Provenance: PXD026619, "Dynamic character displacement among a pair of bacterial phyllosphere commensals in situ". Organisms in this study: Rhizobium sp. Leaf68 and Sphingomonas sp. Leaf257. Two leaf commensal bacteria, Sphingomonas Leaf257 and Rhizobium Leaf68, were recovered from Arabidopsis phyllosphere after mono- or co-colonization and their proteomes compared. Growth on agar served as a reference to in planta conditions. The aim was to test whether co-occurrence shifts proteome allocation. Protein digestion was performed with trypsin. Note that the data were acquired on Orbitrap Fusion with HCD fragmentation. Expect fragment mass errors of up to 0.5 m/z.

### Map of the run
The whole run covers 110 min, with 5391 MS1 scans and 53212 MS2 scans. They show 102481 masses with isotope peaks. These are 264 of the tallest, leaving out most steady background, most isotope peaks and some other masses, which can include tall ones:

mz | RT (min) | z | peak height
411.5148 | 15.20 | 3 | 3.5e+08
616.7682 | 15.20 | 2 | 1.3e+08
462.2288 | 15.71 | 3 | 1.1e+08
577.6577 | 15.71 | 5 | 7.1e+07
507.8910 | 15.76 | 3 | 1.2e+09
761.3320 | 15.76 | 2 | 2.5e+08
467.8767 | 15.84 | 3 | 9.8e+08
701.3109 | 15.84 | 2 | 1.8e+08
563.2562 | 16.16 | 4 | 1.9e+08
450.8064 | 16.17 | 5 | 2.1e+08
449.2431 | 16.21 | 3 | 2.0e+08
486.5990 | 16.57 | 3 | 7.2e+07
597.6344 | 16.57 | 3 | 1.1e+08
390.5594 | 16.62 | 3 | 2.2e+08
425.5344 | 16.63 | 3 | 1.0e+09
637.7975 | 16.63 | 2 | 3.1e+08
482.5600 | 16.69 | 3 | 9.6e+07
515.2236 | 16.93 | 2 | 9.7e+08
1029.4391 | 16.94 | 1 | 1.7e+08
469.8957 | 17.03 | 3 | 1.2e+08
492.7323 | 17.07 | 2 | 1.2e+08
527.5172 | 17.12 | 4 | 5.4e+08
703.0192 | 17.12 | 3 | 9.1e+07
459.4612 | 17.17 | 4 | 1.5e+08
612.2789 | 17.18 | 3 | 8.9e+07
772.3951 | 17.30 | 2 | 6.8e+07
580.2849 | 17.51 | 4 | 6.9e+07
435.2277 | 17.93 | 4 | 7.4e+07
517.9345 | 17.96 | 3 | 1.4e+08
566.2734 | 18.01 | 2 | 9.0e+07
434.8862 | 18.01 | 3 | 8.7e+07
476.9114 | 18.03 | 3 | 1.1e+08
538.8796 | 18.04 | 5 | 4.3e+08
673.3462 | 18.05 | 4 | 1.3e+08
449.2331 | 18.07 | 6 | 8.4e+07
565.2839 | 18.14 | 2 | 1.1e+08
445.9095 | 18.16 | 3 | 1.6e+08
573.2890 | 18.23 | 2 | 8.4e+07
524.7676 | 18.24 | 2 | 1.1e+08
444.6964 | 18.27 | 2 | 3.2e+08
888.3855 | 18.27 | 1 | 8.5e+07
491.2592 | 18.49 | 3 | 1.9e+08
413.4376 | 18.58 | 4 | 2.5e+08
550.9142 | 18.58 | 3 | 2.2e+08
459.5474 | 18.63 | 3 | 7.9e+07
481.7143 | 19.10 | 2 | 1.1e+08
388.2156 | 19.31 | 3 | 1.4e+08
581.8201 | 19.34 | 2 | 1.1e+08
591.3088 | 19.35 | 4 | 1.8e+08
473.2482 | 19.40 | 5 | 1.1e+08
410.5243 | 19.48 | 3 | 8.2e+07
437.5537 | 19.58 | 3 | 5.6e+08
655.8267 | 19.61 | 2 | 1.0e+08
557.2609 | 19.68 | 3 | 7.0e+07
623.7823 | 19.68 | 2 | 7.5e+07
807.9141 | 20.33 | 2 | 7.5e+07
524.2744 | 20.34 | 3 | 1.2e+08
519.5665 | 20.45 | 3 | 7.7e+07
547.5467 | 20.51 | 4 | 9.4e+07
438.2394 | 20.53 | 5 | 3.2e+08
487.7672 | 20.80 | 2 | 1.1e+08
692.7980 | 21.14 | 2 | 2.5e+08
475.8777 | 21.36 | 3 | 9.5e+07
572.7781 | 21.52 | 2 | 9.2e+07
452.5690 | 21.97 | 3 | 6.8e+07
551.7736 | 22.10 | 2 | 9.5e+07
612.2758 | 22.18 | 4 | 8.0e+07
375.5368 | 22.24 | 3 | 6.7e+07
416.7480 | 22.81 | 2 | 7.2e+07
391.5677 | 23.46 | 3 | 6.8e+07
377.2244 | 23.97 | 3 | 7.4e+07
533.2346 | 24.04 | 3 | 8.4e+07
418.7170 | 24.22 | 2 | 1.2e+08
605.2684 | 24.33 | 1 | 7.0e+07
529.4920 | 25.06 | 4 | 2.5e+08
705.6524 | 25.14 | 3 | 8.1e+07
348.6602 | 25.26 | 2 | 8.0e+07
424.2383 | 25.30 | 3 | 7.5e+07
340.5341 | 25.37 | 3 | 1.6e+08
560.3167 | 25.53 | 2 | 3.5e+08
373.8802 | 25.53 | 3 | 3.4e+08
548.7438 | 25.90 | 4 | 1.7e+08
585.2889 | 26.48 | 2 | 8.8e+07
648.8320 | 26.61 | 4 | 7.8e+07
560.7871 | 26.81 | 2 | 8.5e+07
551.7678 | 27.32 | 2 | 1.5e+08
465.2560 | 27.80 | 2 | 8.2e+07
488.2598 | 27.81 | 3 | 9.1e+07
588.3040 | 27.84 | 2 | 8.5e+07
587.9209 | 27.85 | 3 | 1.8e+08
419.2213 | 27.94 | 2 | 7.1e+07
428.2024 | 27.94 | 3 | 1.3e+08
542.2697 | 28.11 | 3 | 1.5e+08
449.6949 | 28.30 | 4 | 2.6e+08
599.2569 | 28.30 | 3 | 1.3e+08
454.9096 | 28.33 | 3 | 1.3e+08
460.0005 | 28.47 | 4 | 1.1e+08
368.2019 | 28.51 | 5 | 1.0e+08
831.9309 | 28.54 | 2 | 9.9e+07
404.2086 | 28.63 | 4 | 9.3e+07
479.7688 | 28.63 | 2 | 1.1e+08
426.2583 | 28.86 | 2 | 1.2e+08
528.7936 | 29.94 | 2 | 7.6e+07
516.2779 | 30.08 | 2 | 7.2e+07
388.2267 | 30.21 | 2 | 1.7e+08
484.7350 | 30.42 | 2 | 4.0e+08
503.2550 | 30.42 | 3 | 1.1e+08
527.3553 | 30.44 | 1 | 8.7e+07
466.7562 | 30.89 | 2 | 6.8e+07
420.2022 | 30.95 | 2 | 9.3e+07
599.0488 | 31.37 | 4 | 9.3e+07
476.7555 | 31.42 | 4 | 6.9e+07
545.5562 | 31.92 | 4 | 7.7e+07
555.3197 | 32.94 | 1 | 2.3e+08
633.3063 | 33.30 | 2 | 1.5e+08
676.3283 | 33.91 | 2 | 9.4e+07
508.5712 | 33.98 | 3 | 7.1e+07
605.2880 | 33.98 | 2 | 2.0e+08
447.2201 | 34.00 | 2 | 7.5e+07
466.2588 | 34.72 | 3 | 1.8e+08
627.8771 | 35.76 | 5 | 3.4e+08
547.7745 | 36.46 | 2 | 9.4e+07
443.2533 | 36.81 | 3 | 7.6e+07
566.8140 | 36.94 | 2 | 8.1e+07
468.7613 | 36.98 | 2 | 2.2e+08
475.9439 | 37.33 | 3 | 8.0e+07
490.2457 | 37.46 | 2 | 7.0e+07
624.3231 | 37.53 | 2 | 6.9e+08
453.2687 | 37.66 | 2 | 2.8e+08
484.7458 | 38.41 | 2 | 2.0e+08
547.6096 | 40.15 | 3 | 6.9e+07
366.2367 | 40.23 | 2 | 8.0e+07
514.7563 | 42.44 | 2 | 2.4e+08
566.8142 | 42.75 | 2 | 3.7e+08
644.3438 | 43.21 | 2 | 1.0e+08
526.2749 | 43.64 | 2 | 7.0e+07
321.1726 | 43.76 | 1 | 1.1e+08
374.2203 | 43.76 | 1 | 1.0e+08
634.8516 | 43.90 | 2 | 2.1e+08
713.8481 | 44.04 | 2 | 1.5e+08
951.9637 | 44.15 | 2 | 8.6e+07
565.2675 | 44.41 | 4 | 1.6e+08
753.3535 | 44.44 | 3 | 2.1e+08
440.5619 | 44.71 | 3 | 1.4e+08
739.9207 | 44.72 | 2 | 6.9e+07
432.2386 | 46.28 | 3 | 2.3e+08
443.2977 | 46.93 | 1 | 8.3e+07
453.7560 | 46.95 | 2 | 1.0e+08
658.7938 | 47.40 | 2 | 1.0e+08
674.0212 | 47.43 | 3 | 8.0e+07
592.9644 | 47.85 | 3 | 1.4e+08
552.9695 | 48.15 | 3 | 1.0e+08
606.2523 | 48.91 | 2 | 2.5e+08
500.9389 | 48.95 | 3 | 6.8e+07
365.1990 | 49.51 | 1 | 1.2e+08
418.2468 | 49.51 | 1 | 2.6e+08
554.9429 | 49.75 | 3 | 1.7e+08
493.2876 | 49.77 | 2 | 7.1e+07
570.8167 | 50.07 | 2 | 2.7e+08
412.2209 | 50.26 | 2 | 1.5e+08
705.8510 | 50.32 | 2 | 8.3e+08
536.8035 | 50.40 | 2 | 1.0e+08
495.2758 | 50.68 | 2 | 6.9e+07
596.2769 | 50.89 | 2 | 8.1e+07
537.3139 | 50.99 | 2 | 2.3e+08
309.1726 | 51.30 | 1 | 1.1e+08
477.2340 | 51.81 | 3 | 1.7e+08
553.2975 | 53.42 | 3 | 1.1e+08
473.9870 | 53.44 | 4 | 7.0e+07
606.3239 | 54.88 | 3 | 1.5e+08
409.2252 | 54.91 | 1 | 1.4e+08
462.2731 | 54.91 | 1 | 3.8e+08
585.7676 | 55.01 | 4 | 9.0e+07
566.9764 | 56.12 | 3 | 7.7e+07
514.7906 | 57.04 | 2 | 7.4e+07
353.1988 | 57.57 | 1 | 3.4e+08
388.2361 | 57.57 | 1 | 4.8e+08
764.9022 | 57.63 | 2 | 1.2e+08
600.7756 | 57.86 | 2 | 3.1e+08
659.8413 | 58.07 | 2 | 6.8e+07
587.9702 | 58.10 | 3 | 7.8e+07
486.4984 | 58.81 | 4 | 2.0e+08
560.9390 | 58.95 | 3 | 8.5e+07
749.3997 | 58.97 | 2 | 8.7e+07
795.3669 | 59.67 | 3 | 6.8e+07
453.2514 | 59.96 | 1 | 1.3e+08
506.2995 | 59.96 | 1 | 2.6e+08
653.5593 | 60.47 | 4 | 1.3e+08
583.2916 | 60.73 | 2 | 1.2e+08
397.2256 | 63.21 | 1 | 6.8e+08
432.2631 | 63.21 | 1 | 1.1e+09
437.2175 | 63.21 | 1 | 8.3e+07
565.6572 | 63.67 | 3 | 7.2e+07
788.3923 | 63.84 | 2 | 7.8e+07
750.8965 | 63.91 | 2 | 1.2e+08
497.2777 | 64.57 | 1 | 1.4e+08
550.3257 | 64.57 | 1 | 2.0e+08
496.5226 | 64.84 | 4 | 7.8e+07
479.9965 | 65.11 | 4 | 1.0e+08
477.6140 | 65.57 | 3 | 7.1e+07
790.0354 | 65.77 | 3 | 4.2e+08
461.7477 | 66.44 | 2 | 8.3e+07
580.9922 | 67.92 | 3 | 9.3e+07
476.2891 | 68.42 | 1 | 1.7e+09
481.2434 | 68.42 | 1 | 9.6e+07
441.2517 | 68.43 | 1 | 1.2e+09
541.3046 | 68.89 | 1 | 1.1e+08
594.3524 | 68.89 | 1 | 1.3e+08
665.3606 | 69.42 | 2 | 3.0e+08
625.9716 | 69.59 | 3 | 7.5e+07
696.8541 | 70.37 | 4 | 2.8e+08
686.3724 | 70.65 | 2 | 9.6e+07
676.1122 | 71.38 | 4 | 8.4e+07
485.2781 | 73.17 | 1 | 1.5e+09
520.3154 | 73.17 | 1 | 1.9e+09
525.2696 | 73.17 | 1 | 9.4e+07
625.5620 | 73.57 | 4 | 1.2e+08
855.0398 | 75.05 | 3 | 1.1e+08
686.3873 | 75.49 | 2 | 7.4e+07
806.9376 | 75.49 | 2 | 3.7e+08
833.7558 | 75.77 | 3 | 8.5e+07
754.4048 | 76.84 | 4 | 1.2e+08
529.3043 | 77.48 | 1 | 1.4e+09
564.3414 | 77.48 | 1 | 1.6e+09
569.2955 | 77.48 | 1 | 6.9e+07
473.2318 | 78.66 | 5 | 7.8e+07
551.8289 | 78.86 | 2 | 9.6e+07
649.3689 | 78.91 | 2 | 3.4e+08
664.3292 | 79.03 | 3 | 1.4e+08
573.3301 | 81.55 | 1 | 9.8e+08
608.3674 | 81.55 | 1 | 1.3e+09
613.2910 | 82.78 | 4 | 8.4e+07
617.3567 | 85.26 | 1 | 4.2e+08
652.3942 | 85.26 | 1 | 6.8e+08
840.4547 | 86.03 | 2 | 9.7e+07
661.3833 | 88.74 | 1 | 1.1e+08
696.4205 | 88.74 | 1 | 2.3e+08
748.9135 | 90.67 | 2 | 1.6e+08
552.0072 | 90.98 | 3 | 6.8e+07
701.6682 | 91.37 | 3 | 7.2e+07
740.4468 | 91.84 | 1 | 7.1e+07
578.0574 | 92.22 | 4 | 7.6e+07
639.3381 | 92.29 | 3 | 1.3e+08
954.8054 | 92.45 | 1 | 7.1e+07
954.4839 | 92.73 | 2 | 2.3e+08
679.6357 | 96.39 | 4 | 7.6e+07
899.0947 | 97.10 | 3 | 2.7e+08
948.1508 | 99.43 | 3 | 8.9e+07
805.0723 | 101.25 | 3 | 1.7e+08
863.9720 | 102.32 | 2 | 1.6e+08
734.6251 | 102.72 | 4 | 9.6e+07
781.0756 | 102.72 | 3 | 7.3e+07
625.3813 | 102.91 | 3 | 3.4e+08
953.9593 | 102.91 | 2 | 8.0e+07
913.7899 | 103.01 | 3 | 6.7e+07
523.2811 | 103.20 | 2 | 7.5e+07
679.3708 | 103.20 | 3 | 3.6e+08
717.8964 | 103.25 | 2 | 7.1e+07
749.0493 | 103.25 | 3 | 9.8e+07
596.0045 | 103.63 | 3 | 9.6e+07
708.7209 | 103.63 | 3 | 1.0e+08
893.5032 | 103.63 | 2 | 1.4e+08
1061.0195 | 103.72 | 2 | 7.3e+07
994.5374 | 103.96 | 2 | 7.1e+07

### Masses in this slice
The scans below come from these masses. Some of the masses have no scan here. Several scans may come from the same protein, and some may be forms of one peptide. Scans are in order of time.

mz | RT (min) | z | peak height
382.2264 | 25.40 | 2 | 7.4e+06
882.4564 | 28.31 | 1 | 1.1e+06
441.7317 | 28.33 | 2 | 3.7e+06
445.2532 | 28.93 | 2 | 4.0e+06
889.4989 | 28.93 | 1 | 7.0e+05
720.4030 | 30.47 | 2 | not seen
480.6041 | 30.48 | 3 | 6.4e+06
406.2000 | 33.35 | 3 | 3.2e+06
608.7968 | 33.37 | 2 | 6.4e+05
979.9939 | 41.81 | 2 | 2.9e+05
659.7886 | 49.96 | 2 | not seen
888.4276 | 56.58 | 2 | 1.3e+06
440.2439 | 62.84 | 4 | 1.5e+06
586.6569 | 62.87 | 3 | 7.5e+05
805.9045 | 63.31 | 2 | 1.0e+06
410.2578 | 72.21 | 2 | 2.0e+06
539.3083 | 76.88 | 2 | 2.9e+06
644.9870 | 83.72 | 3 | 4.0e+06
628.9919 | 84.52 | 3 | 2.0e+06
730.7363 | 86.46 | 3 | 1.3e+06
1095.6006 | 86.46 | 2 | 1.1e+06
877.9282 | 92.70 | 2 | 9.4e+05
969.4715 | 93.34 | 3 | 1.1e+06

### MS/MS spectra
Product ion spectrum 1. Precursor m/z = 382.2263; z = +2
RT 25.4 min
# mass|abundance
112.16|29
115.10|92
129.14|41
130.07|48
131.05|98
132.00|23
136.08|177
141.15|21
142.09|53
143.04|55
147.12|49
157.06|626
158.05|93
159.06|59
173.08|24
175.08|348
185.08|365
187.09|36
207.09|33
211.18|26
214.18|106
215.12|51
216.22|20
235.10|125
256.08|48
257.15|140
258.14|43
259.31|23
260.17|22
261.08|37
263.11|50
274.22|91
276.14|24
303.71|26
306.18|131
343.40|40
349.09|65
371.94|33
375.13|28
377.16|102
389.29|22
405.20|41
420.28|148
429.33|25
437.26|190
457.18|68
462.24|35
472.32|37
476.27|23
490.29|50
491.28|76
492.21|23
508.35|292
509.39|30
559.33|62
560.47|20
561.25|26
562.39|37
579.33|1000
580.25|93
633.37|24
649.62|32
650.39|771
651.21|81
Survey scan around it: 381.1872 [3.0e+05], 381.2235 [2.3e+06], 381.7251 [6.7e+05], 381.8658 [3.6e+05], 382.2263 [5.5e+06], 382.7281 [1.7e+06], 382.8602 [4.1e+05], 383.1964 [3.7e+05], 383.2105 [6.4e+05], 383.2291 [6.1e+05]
Top hit: IAAAYVR - 0.98
Peak labels: y5 = 579.33, y6 = 650.39, a2 = 157.06, b2 = 185.08, y1 = 175.08, y4 = 508.35, y3 = 437.26, Imm-Y = 136.08, y3-NH3 = 420.28, y2-NH3 = 257.15, y5 isotope = 580.25, y2 = 274.22, y6 isotope = 651.21, y4-NH3 = 491.28, b5 = 490.29, b3 = 256.08, b5-H2O = 472.32, y4 isotope = 509.39, y6-NH3 = 633.37, y4-NH3 isotope = 492.21

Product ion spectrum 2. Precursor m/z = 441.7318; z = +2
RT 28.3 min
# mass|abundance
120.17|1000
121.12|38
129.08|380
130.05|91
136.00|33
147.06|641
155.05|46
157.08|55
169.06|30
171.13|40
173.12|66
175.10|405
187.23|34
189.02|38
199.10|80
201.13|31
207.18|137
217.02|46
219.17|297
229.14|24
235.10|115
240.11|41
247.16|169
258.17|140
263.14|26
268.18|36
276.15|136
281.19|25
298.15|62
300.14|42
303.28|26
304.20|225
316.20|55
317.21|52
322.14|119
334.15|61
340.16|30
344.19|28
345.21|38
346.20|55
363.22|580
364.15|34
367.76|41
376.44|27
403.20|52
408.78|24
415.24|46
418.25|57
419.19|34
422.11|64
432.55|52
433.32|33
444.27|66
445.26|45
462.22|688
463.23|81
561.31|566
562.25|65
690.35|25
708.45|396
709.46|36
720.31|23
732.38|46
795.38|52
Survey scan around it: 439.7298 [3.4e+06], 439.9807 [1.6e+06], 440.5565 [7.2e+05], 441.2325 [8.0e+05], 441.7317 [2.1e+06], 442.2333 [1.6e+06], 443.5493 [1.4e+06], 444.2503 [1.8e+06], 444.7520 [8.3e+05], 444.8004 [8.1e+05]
Top hit: SSFVVSEK - 0.99
Peak labels: Imm-F = 120.17, y4 = 462.22, a2 or y1 = 147.06, y3 = 363.22, y5 = 561.31, b2 = 175.10, y6 = 708.45, y1-H2O = 129.08, b3-H2O = 304.20, y2-H2O = 258.17, y2 = 276.15, b3 = 322.14, y4 isotope = 463.23, y4-H2O = 444.27, y5 isotope = 562.25, b2-H2O = 157.08, y7 = 795.38, b4-H2O = 403.20, y3-H2O = 345.21, y6 isotope = 709.46, y3 isotope = 364.15, y6-H2O = 690.35

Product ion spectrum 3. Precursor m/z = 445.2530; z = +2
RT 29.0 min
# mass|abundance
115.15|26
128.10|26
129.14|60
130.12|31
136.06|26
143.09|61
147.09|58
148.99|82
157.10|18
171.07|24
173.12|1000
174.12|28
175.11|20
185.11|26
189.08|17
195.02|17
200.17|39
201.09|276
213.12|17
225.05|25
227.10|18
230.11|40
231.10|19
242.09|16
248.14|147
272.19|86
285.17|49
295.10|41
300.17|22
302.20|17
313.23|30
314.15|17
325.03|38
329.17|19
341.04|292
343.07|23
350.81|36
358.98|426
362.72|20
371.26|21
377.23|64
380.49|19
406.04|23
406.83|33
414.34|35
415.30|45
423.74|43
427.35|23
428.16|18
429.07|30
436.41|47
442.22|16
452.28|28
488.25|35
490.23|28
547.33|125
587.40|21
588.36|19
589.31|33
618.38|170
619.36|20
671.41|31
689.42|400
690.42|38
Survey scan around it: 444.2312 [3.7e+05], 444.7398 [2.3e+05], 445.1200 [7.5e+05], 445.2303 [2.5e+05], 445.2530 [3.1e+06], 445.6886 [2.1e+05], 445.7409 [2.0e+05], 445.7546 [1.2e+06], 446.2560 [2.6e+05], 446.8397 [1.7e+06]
Top hit: SLAAGIETK - 0.99
Peak labels: a2 = 173.12, y7 = 689.42, b2 = 201.09, y6 = 618.38, y2 = 248.14, y5 = 547.33, b3 = 272.19, y3 = 377.23, y1-H2O = 129.14, y1 = 147.09, y7 isotope = 690.42, y7-H2O = 671.41, y4 = 490.23, y6 isotope = 619.36

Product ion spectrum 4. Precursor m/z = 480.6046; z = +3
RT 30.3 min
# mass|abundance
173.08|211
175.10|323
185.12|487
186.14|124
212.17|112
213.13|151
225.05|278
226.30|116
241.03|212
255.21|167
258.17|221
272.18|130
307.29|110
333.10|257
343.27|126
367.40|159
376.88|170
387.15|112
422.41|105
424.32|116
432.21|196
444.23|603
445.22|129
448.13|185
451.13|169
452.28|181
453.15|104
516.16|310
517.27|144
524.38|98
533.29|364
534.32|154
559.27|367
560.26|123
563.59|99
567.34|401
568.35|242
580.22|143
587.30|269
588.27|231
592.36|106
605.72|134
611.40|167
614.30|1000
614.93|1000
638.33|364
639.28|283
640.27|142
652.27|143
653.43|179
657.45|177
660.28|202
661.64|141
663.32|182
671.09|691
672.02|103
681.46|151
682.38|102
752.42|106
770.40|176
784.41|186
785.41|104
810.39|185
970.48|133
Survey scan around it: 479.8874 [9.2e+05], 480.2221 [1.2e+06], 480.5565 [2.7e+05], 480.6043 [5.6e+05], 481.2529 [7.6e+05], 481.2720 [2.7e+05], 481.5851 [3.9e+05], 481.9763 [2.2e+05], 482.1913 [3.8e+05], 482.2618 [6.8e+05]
Top hit: VLTRPNVTDTAPR - 0.99
Peak labels: y11^2 = 614.30, y12^2 = 671.09, y4 = 444.23, a2 = 185.12, b5 = 567.34, y5 = 559.27, y1 = 175.10, y6 = 660.28, b6-H2O = 663.32, b4-H2O = 452.28, b6 = 681.46, b2 = 213.13, y9 = 970.48, y2 = 272.18, y4 isotope = 445.22, y3 = 343.27, y5 isotope = 560.26

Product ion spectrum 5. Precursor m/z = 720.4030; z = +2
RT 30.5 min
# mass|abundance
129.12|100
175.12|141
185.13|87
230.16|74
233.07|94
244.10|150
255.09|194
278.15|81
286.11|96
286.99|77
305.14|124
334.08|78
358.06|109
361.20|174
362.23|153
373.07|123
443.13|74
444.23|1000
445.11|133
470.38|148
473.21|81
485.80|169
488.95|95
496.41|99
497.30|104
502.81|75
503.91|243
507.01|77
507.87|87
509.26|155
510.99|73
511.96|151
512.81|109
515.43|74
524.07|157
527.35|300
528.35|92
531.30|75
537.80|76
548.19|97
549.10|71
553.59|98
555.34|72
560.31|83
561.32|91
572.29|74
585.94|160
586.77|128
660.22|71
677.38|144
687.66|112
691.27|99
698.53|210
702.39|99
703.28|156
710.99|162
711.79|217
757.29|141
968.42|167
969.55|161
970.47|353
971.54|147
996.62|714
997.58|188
The same neutral mass as scan 4, in a different charge state and at about the same time. Recurring here: that scan's y1, y4, y6 and y9.
Top hit: VLTRPNVTDTAPR - 0.90
Peak labels: y4 = 444.23, b9 = 996.62, y9 = 970.47, y2-NH3 = 255.09, b9 isotope = 997.58, y9^2 = 485.80, b4 = 470.38, y9 isotope = 971.54, y1 = 175.12, y4 isotope = 445.11, a3 = 286.11, a2 = 185.13, y6 = 660.22

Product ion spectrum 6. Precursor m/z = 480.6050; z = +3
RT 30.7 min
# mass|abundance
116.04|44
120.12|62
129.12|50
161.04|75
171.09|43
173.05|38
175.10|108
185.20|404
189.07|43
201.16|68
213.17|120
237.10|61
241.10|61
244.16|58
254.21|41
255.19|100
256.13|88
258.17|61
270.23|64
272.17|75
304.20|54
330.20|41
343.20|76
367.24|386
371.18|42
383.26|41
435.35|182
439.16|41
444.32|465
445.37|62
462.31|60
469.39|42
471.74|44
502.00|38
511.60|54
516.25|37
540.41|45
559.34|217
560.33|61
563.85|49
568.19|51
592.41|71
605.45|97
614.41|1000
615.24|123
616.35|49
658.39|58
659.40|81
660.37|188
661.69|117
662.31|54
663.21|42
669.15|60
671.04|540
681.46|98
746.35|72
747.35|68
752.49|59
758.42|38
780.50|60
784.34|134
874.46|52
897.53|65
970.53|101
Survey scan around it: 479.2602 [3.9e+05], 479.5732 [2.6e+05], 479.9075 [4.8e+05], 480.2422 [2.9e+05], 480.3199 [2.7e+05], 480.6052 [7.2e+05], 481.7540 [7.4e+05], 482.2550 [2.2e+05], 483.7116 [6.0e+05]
Same precursor as scan 4 and at about the same time. The peaks in common include that scan's y2, y3, y4, y5, y6, y9, y11^2 and y12^2.
Top hit: VLTRPNVTDTAPR - 0.99
Peak labels: y11^2 = 614.41, y12^2 = 671.04, y4 = 444.32, a2 = 185.20, y5 = 559.34, y6 = 660.37, b2 = 213.17, y1 = 175.10, y9 = 970.53, y2-NH3 = 255.19, b6 = 681.46, y11-H2O^2 = 605.45, y3 = 343.20, y2 = 272.17, y4 isotope = 445.37, y5 isotope = 560.33, b7 = 780.50, y10^2 = 563.85, y2-H2O = 254.21

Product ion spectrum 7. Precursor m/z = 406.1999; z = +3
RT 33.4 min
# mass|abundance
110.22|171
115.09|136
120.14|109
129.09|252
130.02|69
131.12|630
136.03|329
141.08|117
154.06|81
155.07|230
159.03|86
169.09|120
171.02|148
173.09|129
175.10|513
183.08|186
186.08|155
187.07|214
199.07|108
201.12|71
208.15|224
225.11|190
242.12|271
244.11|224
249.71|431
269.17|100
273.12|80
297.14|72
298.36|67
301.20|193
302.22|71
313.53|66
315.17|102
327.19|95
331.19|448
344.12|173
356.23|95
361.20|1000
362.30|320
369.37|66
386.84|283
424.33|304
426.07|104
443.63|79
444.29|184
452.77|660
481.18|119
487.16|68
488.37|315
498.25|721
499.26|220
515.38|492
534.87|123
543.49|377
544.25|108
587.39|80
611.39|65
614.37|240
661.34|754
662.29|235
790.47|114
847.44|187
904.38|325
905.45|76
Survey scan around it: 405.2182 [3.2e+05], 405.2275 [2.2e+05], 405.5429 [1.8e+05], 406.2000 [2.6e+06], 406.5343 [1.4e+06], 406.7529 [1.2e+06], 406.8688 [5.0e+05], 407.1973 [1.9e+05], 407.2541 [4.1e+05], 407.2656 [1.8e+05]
Top hit: LQAGGEYHWR - 0.99
Peak labels: y2 = 361.20, y4 = 661.34, y3 = 498.25, y7^2 = 452.77, y1 = 175.10, y4^2 = 331.19, y3^2 = 249.71, Imm-Y = 136.03, y7 = 904.38, y2 isotope = 362.30, y8^2 = 488.37, y6^2 = 424.33, y5-H2O^2 = 386.84, b2 = 242.12, y4 isotope = 662.29, y3 isotope = 499.26, b2-NH3 = 225.11, y6 = 847.44, y2-NH3 = 344.12, y3-NH3 = 481.18, y5 = 790.47, Imm-W = 159.03, y7-H2O^2 = 443.63, y7 isotope = 905.45

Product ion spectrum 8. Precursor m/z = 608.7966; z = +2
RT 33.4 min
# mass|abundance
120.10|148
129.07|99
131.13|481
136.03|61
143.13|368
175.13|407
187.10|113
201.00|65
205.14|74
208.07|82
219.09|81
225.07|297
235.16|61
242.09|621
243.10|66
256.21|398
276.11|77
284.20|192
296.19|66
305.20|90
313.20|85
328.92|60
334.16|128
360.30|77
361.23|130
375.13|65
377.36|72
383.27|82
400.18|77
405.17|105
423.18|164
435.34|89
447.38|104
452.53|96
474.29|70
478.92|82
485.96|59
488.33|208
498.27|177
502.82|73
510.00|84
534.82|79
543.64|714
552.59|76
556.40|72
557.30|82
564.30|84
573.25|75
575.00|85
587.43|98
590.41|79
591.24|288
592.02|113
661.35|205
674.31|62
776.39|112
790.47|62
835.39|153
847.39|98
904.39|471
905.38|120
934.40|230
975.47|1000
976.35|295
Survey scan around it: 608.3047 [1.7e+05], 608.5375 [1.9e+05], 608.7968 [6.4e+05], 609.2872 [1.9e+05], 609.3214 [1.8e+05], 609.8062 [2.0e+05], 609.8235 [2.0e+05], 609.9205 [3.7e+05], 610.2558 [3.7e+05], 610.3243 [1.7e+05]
The same neutral mass as scan 7, in a different charge state and at about the same time. Recurring here: that scan's y1, y2, y3, y4, y5, y6, y7 and y8^2.
Top hit: LQAGGEYHWR - 0.99
Peak labels: y8 = 975.47, b2 = 242.09, y7 = 904.39, y1 = 175.13, b2-NH3 = 225.07, y8 isotope = 976.35, y8^2 = 488.33, y4 = 661.35, y3 = 498.27, y2 = 361.23, y7 isotope = 905.38, y6 = 847.39, b3 = 313.20, b6 = 556.40, b3-NH3 = 296.19, y5 = 790.47, Imm-Y = 136.03

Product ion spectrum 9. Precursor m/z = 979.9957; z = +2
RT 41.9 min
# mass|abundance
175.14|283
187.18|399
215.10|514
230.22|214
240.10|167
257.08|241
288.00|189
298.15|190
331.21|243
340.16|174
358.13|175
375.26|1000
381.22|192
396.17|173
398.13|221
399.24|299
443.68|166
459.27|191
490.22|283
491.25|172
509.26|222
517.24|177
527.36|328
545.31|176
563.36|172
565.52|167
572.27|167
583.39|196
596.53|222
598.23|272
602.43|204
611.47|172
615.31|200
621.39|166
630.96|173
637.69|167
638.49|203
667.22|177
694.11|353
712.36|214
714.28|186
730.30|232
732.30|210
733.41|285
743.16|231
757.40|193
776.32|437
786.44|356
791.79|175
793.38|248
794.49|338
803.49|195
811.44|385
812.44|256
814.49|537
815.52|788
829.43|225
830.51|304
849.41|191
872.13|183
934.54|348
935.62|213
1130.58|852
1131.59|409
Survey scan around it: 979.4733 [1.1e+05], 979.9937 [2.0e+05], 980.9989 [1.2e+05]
Top hit: no reliable match

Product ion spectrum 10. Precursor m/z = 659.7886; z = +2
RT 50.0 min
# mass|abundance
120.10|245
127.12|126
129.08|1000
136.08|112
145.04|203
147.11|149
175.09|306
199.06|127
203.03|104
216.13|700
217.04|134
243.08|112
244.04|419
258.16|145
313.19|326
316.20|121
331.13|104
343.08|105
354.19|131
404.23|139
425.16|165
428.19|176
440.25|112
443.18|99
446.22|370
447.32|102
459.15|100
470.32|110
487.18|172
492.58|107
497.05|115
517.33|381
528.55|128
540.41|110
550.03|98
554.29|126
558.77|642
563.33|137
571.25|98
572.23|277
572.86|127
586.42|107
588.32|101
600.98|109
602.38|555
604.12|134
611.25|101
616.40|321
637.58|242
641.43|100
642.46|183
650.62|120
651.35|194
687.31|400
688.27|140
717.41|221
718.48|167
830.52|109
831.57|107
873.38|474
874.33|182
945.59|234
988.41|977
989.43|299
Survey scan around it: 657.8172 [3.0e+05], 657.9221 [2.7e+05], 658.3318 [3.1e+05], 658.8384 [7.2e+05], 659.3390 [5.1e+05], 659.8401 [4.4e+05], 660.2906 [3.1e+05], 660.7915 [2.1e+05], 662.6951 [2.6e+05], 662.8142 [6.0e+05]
Top hit: DSKDWDFYSR - 0.99
Peak labels: y7 = 988.41, y8^2 = 558.77, y9^2 = 602.38, y6 = 873.38, y5 = 687.31, b4 = 446.22, b3-H2O = 313.19, y1 or a2 = 175.09, y7 isotope = 989.43, y4 = 572.23, Imm-F = 120.10, y6 isotope = 874.33, b4-H2O = 428.19, y3 = 425.16, y5 isotope = 688.27, y4-H2O = 554.29, Imm-Y = 136.08, b3 = 331.13, b2 = 203.03, b4 isotope = 447.32

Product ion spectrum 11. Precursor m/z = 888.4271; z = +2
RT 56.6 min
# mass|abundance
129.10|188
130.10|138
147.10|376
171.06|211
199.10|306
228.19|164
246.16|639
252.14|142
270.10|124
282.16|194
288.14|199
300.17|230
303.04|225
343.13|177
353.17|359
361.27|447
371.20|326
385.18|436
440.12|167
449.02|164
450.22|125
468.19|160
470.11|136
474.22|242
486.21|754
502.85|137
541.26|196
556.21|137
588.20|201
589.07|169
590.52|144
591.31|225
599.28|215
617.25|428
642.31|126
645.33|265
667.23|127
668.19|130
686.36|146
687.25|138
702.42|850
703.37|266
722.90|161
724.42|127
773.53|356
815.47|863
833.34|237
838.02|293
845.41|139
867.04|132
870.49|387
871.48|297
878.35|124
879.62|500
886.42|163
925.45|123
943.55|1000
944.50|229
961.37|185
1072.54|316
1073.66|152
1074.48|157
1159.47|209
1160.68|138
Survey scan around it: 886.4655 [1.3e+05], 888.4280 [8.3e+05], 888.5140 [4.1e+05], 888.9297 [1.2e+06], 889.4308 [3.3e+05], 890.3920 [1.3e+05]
Top hit: TPTADMSEGALGGNIDVK - 0.99
Peak labels: y10 = 943.55, y8 = 815.47, y7 = 702.42, b5 = 486.21, y2 = 246.16, precursor-H2O^2 = 879.62, y3 = 361.27, b6 = 617.25, y1 = 147.10, b4-H2O = 353.17, b4 = 371.20, y11 = 1072.54, b2 = 199.10, y17^2 = 838.02, y6 = 645.33, y4 = 474.22, b8 = 833.34, b3 = 300.17, y10 isotope = 944.50, b6-H2O = 599.28, a2 = 171.06, y12 = 1159.47, y5 = 588.20, b3-H2O = 282.16, y1-H2O = 129.10, b10 = 961.37, a4 or y3-H2O = 343.13, y2-H2O = 228.19, y9 = 886.42, b5-H2O = 468.19, b11 = 1074.48, y11 isotope = 1073.66, b7-H2O = 686.36

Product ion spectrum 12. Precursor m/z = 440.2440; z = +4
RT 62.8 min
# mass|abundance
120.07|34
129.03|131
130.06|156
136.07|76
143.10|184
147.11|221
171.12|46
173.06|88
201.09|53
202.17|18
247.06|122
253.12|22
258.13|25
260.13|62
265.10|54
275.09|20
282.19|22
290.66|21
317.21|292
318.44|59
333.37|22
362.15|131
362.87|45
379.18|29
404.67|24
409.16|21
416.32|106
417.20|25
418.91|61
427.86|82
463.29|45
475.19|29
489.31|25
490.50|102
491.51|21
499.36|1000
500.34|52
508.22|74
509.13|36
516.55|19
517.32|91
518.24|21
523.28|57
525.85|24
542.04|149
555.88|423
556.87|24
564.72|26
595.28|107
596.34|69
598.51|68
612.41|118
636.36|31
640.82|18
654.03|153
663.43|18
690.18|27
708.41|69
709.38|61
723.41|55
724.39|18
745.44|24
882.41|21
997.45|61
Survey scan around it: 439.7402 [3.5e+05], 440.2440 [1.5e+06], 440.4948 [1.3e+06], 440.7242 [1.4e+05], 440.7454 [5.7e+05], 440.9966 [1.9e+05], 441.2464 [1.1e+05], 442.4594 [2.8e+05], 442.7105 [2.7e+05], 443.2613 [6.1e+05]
Top hit: EYSLNRHDLLTVGLK - 0.99
Peak labels: b8-H2O^2 or y5-H2O = 499.36, b9-H2O^2 = 555.88, y3 = 317.21, y1 = 147.11, y1-NH3 = 130.06, b3-H2O = 362.15, y1-H2O = 129.03, b4^2 = 247.06, y6-H2O or b10-H2O^2 = 612.41, y4 = 416.32, y5 = 517.32, Imm-Y = 136.07, b8^2 = 508.22, y2 = 260.13, b8-H2O = 997.45, a2 = 265.10, b4-H2O = 475.19, b9^2 = 564.72, y4 isotope = 417.20, b6-H2O = 745.44, y5 isotope = 518.24, b7-H2O = 882.41, b2-H2O = 275.09

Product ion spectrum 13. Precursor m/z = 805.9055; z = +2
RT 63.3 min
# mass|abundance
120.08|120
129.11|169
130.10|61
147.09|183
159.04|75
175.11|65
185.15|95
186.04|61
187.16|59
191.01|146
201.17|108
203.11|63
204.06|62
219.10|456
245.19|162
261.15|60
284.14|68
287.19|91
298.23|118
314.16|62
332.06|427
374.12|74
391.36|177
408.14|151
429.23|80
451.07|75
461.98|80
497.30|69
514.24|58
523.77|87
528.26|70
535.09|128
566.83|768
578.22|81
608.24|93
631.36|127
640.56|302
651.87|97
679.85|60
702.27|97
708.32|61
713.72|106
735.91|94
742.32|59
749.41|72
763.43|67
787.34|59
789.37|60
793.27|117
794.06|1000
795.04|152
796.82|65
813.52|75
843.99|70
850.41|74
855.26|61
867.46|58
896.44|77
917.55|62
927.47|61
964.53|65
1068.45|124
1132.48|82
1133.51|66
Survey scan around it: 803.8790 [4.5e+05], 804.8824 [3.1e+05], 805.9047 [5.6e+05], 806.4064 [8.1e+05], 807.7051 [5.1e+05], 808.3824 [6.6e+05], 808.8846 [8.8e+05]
Top hit: AFIFPGQGSQAVGM[+15.9949]GK - 0.99
Peak labels: y12^2 = 566.83, b2 = 219.10, b3 = 332.06, y13^2 = 640.56, y1 = 147.09, y1-H2O = 129.11, y4 = 408.14, a2 = 191.01, y13-H2O^2 = 631.36, Imm-F = 120.08, y8 = 793.27, b2-H2O = 201.17, y12 = 1132.48, y6 = 578.22, y9 = 850.41, y12 isotope = 1133.51, precursor-H2O^2 = 796.82, y2 = 204.06, b3-H2O = 314.16

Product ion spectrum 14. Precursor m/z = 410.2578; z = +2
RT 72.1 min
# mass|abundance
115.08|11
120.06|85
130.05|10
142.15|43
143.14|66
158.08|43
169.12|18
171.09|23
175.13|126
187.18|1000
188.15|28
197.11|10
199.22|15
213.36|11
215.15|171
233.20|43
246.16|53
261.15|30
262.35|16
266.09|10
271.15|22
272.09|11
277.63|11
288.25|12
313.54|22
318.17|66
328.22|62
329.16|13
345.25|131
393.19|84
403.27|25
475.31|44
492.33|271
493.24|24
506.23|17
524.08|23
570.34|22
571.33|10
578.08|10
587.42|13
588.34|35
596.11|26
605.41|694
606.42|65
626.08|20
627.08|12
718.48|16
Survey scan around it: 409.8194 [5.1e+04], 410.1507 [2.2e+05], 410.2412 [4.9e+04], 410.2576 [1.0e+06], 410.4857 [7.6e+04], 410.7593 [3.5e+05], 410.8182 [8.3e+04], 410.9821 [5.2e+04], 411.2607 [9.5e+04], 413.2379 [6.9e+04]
Top hit: TILFGIR - 0.95
Peak labels: a2 = 187.18, y5 = 605.41, y4 = 492.33, b2 = 215.15, y3 = 345.25, y1 = 175.13, Imm-F = 120.06, y5 isotope = 606.42, y1-NH3 = 158.08, y5-NH3 = 588.34, y4 isotope = 493.24, y2-NH3 = 271.15, y2 = 288.25

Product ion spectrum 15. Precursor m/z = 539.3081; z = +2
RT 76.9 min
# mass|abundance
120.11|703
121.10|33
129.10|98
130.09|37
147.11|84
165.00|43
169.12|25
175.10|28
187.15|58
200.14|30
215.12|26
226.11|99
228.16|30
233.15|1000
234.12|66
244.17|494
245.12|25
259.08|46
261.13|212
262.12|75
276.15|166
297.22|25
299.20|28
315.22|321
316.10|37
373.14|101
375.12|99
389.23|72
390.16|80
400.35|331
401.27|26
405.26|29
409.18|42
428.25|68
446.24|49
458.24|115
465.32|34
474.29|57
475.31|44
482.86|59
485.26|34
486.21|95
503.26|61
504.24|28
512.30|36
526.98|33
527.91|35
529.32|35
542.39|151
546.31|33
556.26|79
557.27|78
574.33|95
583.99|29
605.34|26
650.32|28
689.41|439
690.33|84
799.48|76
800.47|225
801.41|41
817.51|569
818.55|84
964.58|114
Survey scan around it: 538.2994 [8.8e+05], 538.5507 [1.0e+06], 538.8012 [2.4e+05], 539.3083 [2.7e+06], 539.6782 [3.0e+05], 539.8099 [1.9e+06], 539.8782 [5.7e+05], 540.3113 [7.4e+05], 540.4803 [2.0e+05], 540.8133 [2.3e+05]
Top hit: LFQFNIAPK - 0.99
Peak labels: a2 = 233.15, Imm-F = 120.11, y7 = 817.51, y2 = 244.17, y6 = 689.41, y3 = 315.22, y7-NH3 = 800.47, b2 = 261.13, y5 = 542.39, y8 = 964.58, y2-H2O = 226.11, y1-H2O = 129.10, y1 = 147.11, y6 isotope = 690.33, y7 isotope = 818.55, y7-H2O = 799.48, b3 = 389.23, y4 = 428.25, y8^2 = 482.86, y7-NH3 isotope = 801.41, b5 = 650.32, y3-H2O = 297.22

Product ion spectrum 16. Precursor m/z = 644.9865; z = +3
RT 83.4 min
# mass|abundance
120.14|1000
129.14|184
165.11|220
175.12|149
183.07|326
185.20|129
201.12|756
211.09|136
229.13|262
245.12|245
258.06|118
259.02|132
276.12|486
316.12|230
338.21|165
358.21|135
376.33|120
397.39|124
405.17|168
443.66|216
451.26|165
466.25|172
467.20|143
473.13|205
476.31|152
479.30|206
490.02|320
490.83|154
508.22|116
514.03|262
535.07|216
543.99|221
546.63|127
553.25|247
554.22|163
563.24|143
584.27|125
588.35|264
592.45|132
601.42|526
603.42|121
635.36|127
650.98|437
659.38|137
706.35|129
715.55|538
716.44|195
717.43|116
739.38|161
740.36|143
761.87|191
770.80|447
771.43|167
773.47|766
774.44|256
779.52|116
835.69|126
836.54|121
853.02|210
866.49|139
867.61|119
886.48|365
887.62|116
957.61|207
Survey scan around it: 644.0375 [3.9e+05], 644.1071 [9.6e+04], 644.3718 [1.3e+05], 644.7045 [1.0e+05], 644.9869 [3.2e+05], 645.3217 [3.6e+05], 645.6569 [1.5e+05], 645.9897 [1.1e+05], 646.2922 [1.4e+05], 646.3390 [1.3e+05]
Top hit: EVFQEVDEALGQHLYR - 0.99
Peak labels: Imm-F = 120.14, y6 = 773.47, a2 = 201.12, y12^2 = 715.55, y10^2 = 601.42, y11^2 = 650.98, y7 = 886.48, y4 = 588.35, b2 = 229.13, y6 isotope = 774.44, y9^2 = 543.99, y14^2 = 853.02, y8 = 957.61, y8^2 = 479.30, y5 = 716.44, y2 = 338.21, y3 = 451.26, a4 = 476.31, y1 = 175.12, b2-H2O = 211.09, b3-H2O = 358.21, b3 = 376.33, y5 isotope = 717.43, y7 isotope = 887.62, y13^2 = 779.52

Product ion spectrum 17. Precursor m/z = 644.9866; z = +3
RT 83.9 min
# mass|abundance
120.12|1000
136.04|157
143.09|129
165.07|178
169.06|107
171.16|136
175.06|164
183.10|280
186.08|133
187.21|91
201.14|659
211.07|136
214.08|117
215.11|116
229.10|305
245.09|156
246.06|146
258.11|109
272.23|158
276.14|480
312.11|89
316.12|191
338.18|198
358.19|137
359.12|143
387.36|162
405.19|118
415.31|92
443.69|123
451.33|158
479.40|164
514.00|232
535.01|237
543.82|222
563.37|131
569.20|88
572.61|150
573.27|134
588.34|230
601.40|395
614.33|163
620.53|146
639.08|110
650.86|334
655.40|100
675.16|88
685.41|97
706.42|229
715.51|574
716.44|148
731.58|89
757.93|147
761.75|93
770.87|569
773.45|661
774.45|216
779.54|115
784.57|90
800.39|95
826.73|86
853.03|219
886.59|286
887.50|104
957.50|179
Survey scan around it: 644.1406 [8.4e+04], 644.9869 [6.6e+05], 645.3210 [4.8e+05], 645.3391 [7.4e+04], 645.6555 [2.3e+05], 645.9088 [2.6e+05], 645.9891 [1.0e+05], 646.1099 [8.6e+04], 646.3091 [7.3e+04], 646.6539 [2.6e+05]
Same precursor as scan 16 and at about the same time. Recurring here: scan 16's y8, y8^2, y9^2, y10^2, y11^2, y12^2, y13^2 and y14^2.
Top hit: EVFQEVDEALGQHLYR - 0.99
Peak labels: Imm-F = 120.12, y6 = 773.45, a2 = 201.14, y12^2 = 715.51, y10^2 = 601.40, y11^2 = 650.86, b2 = 229.10, y7 = 886.59, y4 = 588.34, y9^2 = 543.82, y14^2 = 853.03, y6 isotope = 774.45, y2 = 338.18, y8 = 957.50, y1 = 175.06, y8^2 = 479.40, y6^2 = 387.36, y3 = 451.33, Imm-Y = 136.04, b3-H2O = 358.19, b2-H2O = 211.07, y13^2 = 779.54, precursor-H2O^3 = 639.08, y7 isotope = 887.50

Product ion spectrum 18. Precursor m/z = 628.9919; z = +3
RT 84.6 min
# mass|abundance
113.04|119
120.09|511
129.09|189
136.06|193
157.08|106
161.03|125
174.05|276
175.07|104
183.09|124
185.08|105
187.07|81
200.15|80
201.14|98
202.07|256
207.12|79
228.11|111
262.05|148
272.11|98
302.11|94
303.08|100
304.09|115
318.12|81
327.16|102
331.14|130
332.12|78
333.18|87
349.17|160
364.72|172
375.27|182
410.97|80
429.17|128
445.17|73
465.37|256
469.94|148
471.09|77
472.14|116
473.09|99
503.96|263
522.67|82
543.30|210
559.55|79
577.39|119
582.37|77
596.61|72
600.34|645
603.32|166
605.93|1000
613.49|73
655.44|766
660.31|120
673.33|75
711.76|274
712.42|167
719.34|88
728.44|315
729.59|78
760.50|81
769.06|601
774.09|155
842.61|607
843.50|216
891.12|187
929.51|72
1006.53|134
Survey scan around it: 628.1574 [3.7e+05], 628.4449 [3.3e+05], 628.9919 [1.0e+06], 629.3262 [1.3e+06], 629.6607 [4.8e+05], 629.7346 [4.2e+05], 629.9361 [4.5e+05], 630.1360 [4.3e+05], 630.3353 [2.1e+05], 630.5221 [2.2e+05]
Top hit: NSFNLVGFYDKGPLSAR - 0.99
Peak labels: y11^2 = 605.93, y12^2 = 655.44, y6 = 600.34, y15^2 = 842.61, y14^2 = 769.06, Imm-F = 120.09, y7 = 728.44, a2 = 174.05, y9^2 = 503.96, b2 = 202.07, y5 = 543.30, Imm-Y = 136.06, y7^2 = 364.72, b3 = 349.17, y9 = 1006.53, b3-H2O = 331.14, y10^2 = 577.39, y2-H2O = 228.11, y1-H2O = 157.08, b2-NH3 = 185.08, y1 = 175.07, y3 = 333.18, y7 isotope = 729.59, y6-H2O = 582.37, b4-H2O = 445.17

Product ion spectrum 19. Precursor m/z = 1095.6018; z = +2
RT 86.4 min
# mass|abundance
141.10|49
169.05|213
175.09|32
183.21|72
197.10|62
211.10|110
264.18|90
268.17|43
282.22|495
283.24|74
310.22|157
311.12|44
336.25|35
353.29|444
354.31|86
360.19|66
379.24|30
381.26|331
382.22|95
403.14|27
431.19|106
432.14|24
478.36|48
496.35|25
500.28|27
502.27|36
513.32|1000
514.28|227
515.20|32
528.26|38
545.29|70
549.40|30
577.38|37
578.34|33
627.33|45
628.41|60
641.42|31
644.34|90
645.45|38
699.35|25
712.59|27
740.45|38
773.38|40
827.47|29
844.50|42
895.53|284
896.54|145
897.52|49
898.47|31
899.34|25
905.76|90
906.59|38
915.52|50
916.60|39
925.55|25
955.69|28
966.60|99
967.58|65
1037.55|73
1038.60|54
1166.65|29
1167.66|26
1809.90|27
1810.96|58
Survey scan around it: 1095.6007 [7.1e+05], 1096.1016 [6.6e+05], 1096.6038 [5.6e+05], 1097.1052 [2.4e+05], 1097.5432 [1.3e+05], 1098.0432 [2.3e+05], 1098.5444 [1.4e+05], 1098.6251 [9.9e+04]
Top hit: APLVPVYANVEAAPVADPGAIR - 0.99
Peak labels: y5 = 513.32, b3 = 282.22, a4 = 353.29, b4 = 381.26, y9 = 895.53, y5 isotope = 514.28, b2 = 169.05, y9 isotope = 896.54, y10 = 966.60, b4 isotope = 382.22, y18^2 = 905.76, b3-H2O = 264.18, y11 = 1037.55, y10 isotope = 967.58, y6 = 628.41, y11 isotope = 1038.60, a2 = 141.10, b5 = 478.36, b7 = 740.45, b6 = 577.38, y1 = 175.09, a6 = 549.40, y12 = 1166.65, a7 = 712.59, y18 = 1809.90, y12 isotope = 1167.66, b9 = 925.55, y7 = 699.35, y5-NH3 = 496.35

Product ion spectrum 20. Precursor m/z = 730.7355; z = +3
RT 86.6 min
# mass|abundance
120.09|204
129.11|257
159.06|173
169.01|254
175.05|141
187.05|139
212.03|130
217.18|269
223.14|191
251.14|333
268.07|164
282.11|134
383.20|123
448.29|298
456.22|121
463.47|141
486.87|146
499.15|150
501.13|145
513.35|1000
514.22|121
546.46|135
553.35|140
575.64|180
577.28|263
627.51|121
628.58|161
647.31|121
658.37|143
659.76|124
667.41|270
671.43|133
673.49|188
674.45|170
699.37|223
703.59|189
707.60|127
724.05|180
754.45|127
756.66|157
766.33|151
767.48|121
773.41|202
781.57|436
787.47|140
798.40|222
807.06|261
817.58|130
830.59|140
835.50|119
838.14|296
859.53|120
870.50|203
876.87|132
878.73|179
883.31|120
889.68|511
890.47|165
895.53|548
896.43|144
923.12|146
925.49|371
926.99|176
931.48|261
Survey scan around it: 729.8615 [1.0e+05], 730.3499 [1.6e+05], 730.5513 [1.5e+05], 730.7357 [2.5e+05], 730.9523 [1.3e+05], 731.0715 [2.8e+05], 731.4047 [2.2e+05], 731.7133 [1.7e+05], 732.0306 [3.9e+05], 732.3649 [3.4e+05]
The same neutral mass as scan 19, in a different charge state and at about the same time. Recurring here: that scan's b2, b3, b9, y1, y5, y7 and y9.
Top hit: APLVPVYANVEAAPVADPGAIR - 0.90
Peak labels: y5 = 513.35, y9 = 895.53, b9 = 925.49, b6 or b11^2 = 577.28, b2 = 169.01, y7 = 699.37, y8 = 798.40, y9 isotope = 896.43, y1 = 175.05, b17-H2O^2 = 830.59, b3 = 282.11, y5 isotope = 514.22

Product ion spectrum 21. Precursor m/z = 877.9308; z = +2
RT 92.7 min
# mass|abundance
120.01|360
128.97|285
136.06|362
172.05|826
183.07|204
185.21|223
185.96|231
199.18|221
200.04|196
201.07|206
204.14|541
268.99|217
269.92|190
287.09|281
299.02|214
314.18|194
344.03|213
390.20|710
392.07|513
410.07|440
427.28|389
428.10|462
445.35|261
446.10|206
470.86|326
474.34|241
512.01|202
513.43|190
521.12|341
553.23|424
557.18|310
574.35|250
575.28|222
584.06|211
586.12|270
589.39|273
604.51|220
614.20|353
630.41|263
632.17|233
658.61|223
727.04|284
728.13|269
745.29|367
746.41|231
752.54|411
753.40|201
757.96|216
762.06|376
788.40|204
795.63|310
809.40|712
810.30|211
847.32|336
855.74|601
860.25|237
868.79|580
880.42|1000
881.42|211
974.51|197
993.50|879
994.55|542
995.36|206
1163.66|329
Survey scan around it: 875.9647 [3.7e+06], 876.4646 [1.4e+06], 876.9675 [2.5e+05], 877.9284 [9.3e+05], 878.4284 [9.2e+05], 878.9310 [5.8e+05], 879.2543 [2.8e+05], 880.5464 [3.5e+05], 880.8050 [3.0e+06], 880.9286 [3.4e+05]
Top hit: NGDGTFGILAGAQYWGK - 0.99
Peak labels: y8 = 880.42, y9 = 993.50, b2 = 172.05, y7 = 809.40, y3 = 390.20, precursor-H2O^2 = 868.79, y9 isotope = 994.55, y2 = 204.14, b5-NH3 = 428.10, y4 = 553.23, y6 = 752.54, b8-NH3 = 745.29, Imm-Y = 136.06, Imm-F = 120.01, y11 = 1163.66, b3 = 287.09, b7-NH3 = 632.17, b8-NH3 isotope = 746.41, b3-H2O = 268.99, b4 = 344.03, y8 isotope = 881.42, y7 isotope = 810.30, y6 isotope = 753.40

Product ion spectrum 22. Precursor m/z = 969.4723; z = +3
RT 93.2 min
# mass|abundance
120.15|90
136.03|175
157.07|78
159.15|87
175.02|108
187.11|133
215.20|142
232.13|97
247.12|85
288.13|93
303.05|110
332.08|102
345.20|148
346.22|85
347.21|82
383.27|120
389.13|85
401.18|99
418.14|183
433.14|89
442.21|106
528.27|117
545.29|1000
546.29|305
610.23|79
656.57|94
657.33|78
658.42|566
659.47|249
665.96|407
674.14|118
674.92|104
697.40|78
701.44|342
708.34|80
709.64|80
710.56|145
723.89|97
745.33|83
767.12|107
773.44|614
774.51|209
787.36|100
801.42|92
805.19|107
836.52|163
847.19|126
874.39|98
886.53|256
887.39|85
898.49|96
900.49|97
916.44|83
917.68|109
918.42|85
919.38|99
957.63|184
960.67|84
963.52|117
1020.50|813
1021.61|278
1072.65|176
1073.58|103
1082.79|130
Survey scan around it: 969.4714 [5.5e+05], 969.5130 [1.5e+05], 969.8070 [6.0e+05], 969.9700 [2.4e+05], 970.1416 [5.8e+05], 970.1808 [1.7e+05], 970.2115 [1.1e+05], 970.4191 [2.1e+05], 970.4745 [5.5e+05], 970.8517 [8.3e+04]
Top hit: ADFVAGHSLGEYTALC[+57.0215]AADAIDLPTTAR - 0.99
Peak labels: y5 = 545.29, y7 = 773.44, y6 = 658.42, b14-H2O^2 = 701.44, y5 isotope = 546.29, y8 = 886.53, y6 isotope = 659.47, y7 isotope = 774.51, y9 = 957.63, y10 = 1072.65, Imm-Y = 136.03, b14^2 = 710.56, b2 = 187.11, b16^2 = 847.19, precursor-H2O^3 = 963.52, y5-NH3 = 528.27, y1 = 175.02, b15^2 = 767.12, y10 isotope = 1073.58, b9 = 898.49, Imm-F = 120.15, b4 = 433.14, a2 = 159.15, b18^2 = 918.42, y8 isotope = 887.39, y3 = 347.21, y1-H2O = 157.07

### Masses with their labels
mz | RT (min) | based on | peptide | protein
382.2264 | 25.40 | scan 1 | IAAAYVR | a variant or close relative of TonB-dependent receptor (A0ABU5LML7)
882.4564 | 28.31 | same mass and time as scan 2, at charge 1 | SSFVVSEK | TonB-dependent receptor (A0ABU5LML7)
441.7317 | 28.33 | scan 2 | SSFVVSEK | TonB-dependent receptor (A0ABU5LML7)
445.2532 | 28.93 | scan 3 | SLAAGIETK | TonB-dependent receptor (A0ABU5LML7)
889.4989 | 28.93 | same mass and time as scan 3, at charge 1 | SLAAGIETK | TonB-dependent receptor (A0ABU5LML7)
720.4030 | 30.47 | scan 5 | VLTRPNVTDTAPR | TonB-dependent receptor (A0ABU5LML7)
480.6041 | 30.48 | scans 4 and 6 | VLTRPNVTDTAPR | TonB-dependent receptor (A0ABU5LML7)
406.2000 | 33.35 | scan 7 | LQAGGEYHWR | TonB-dependent receptor (A0ABU5LML7)
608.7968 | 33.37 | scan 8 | LQAGGEYHWR | TonB-dependent receptor (A0ABU5LML7)
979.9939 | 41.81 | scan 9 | unlabelled | -
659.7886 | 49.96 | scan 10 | DSKDWDFYSR | TonB-dependent receptor (A0ABU5LML7)
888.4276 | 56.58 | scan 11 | TPTADMSEGALGGNIDVK | TonB-dependent receptor (A0ABU5LML7)
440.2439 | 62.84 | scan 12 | EYSLNRHDLLTVGLK | TonB-dependent receptor (A0ABU5LML7)
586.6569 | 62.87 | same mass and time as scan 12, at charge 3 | EYSLNRHDLLTVGLK | TonB-dependent receptor (A0ABU5LML7)
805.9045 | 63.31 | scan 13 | AFIFPGQGSQAVGM[+15.9949]GK | fabD
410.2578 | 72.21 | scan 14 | TILFGIR | a variant or close relative of TonB-dependent receptor (A0ABU5LML7)
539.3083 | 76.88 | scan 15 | LFQFNIAPK | TonB-dependent receptor (A0ABU5LML7)
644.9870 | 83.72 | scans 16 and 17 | EVFQEVDEALGQHLYR | fabD
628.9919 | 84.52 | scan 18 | NSFNLVGFYDKGPLSAR | TonB-dependent receptor (A0ABU5LML7)
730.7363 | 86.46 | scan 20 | APLVPVYANVEAAPVADPGAIR | fabD
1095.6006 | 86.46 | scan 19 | APLVPVYANVEAAPVADPGAIR | fabD
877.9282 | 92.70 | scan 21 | NGDGTFGILAGAQYWGK | TonB-dependent receptor (A0ABU5LML7)
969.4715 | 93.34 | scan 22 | ADFVAGHSLGEYTALC[+57.0215]AADAIDLPTTAR | fabD

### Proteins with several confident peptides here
- Scans 1, 2, 3, 4, 5, 6, 7, 8, 10, 11, 12, 14, 15, 18 and 21: 12 peptides of TonB-dependent receptor (N4G62_03945, A0ABU5LML7, Sphingomonas sanguinis) or of its close relatives.
- Scans 13, 16, 17, 19, 20 and 22: 4 peptides of Malonyl CoA-acyl carrier protein transacylase (fabD, A0A7Y7QSM3, Sphingomonas sanguinis). These scans cover residues 3-18, 29-44, 87-114 and 233-254 of its 319 residues.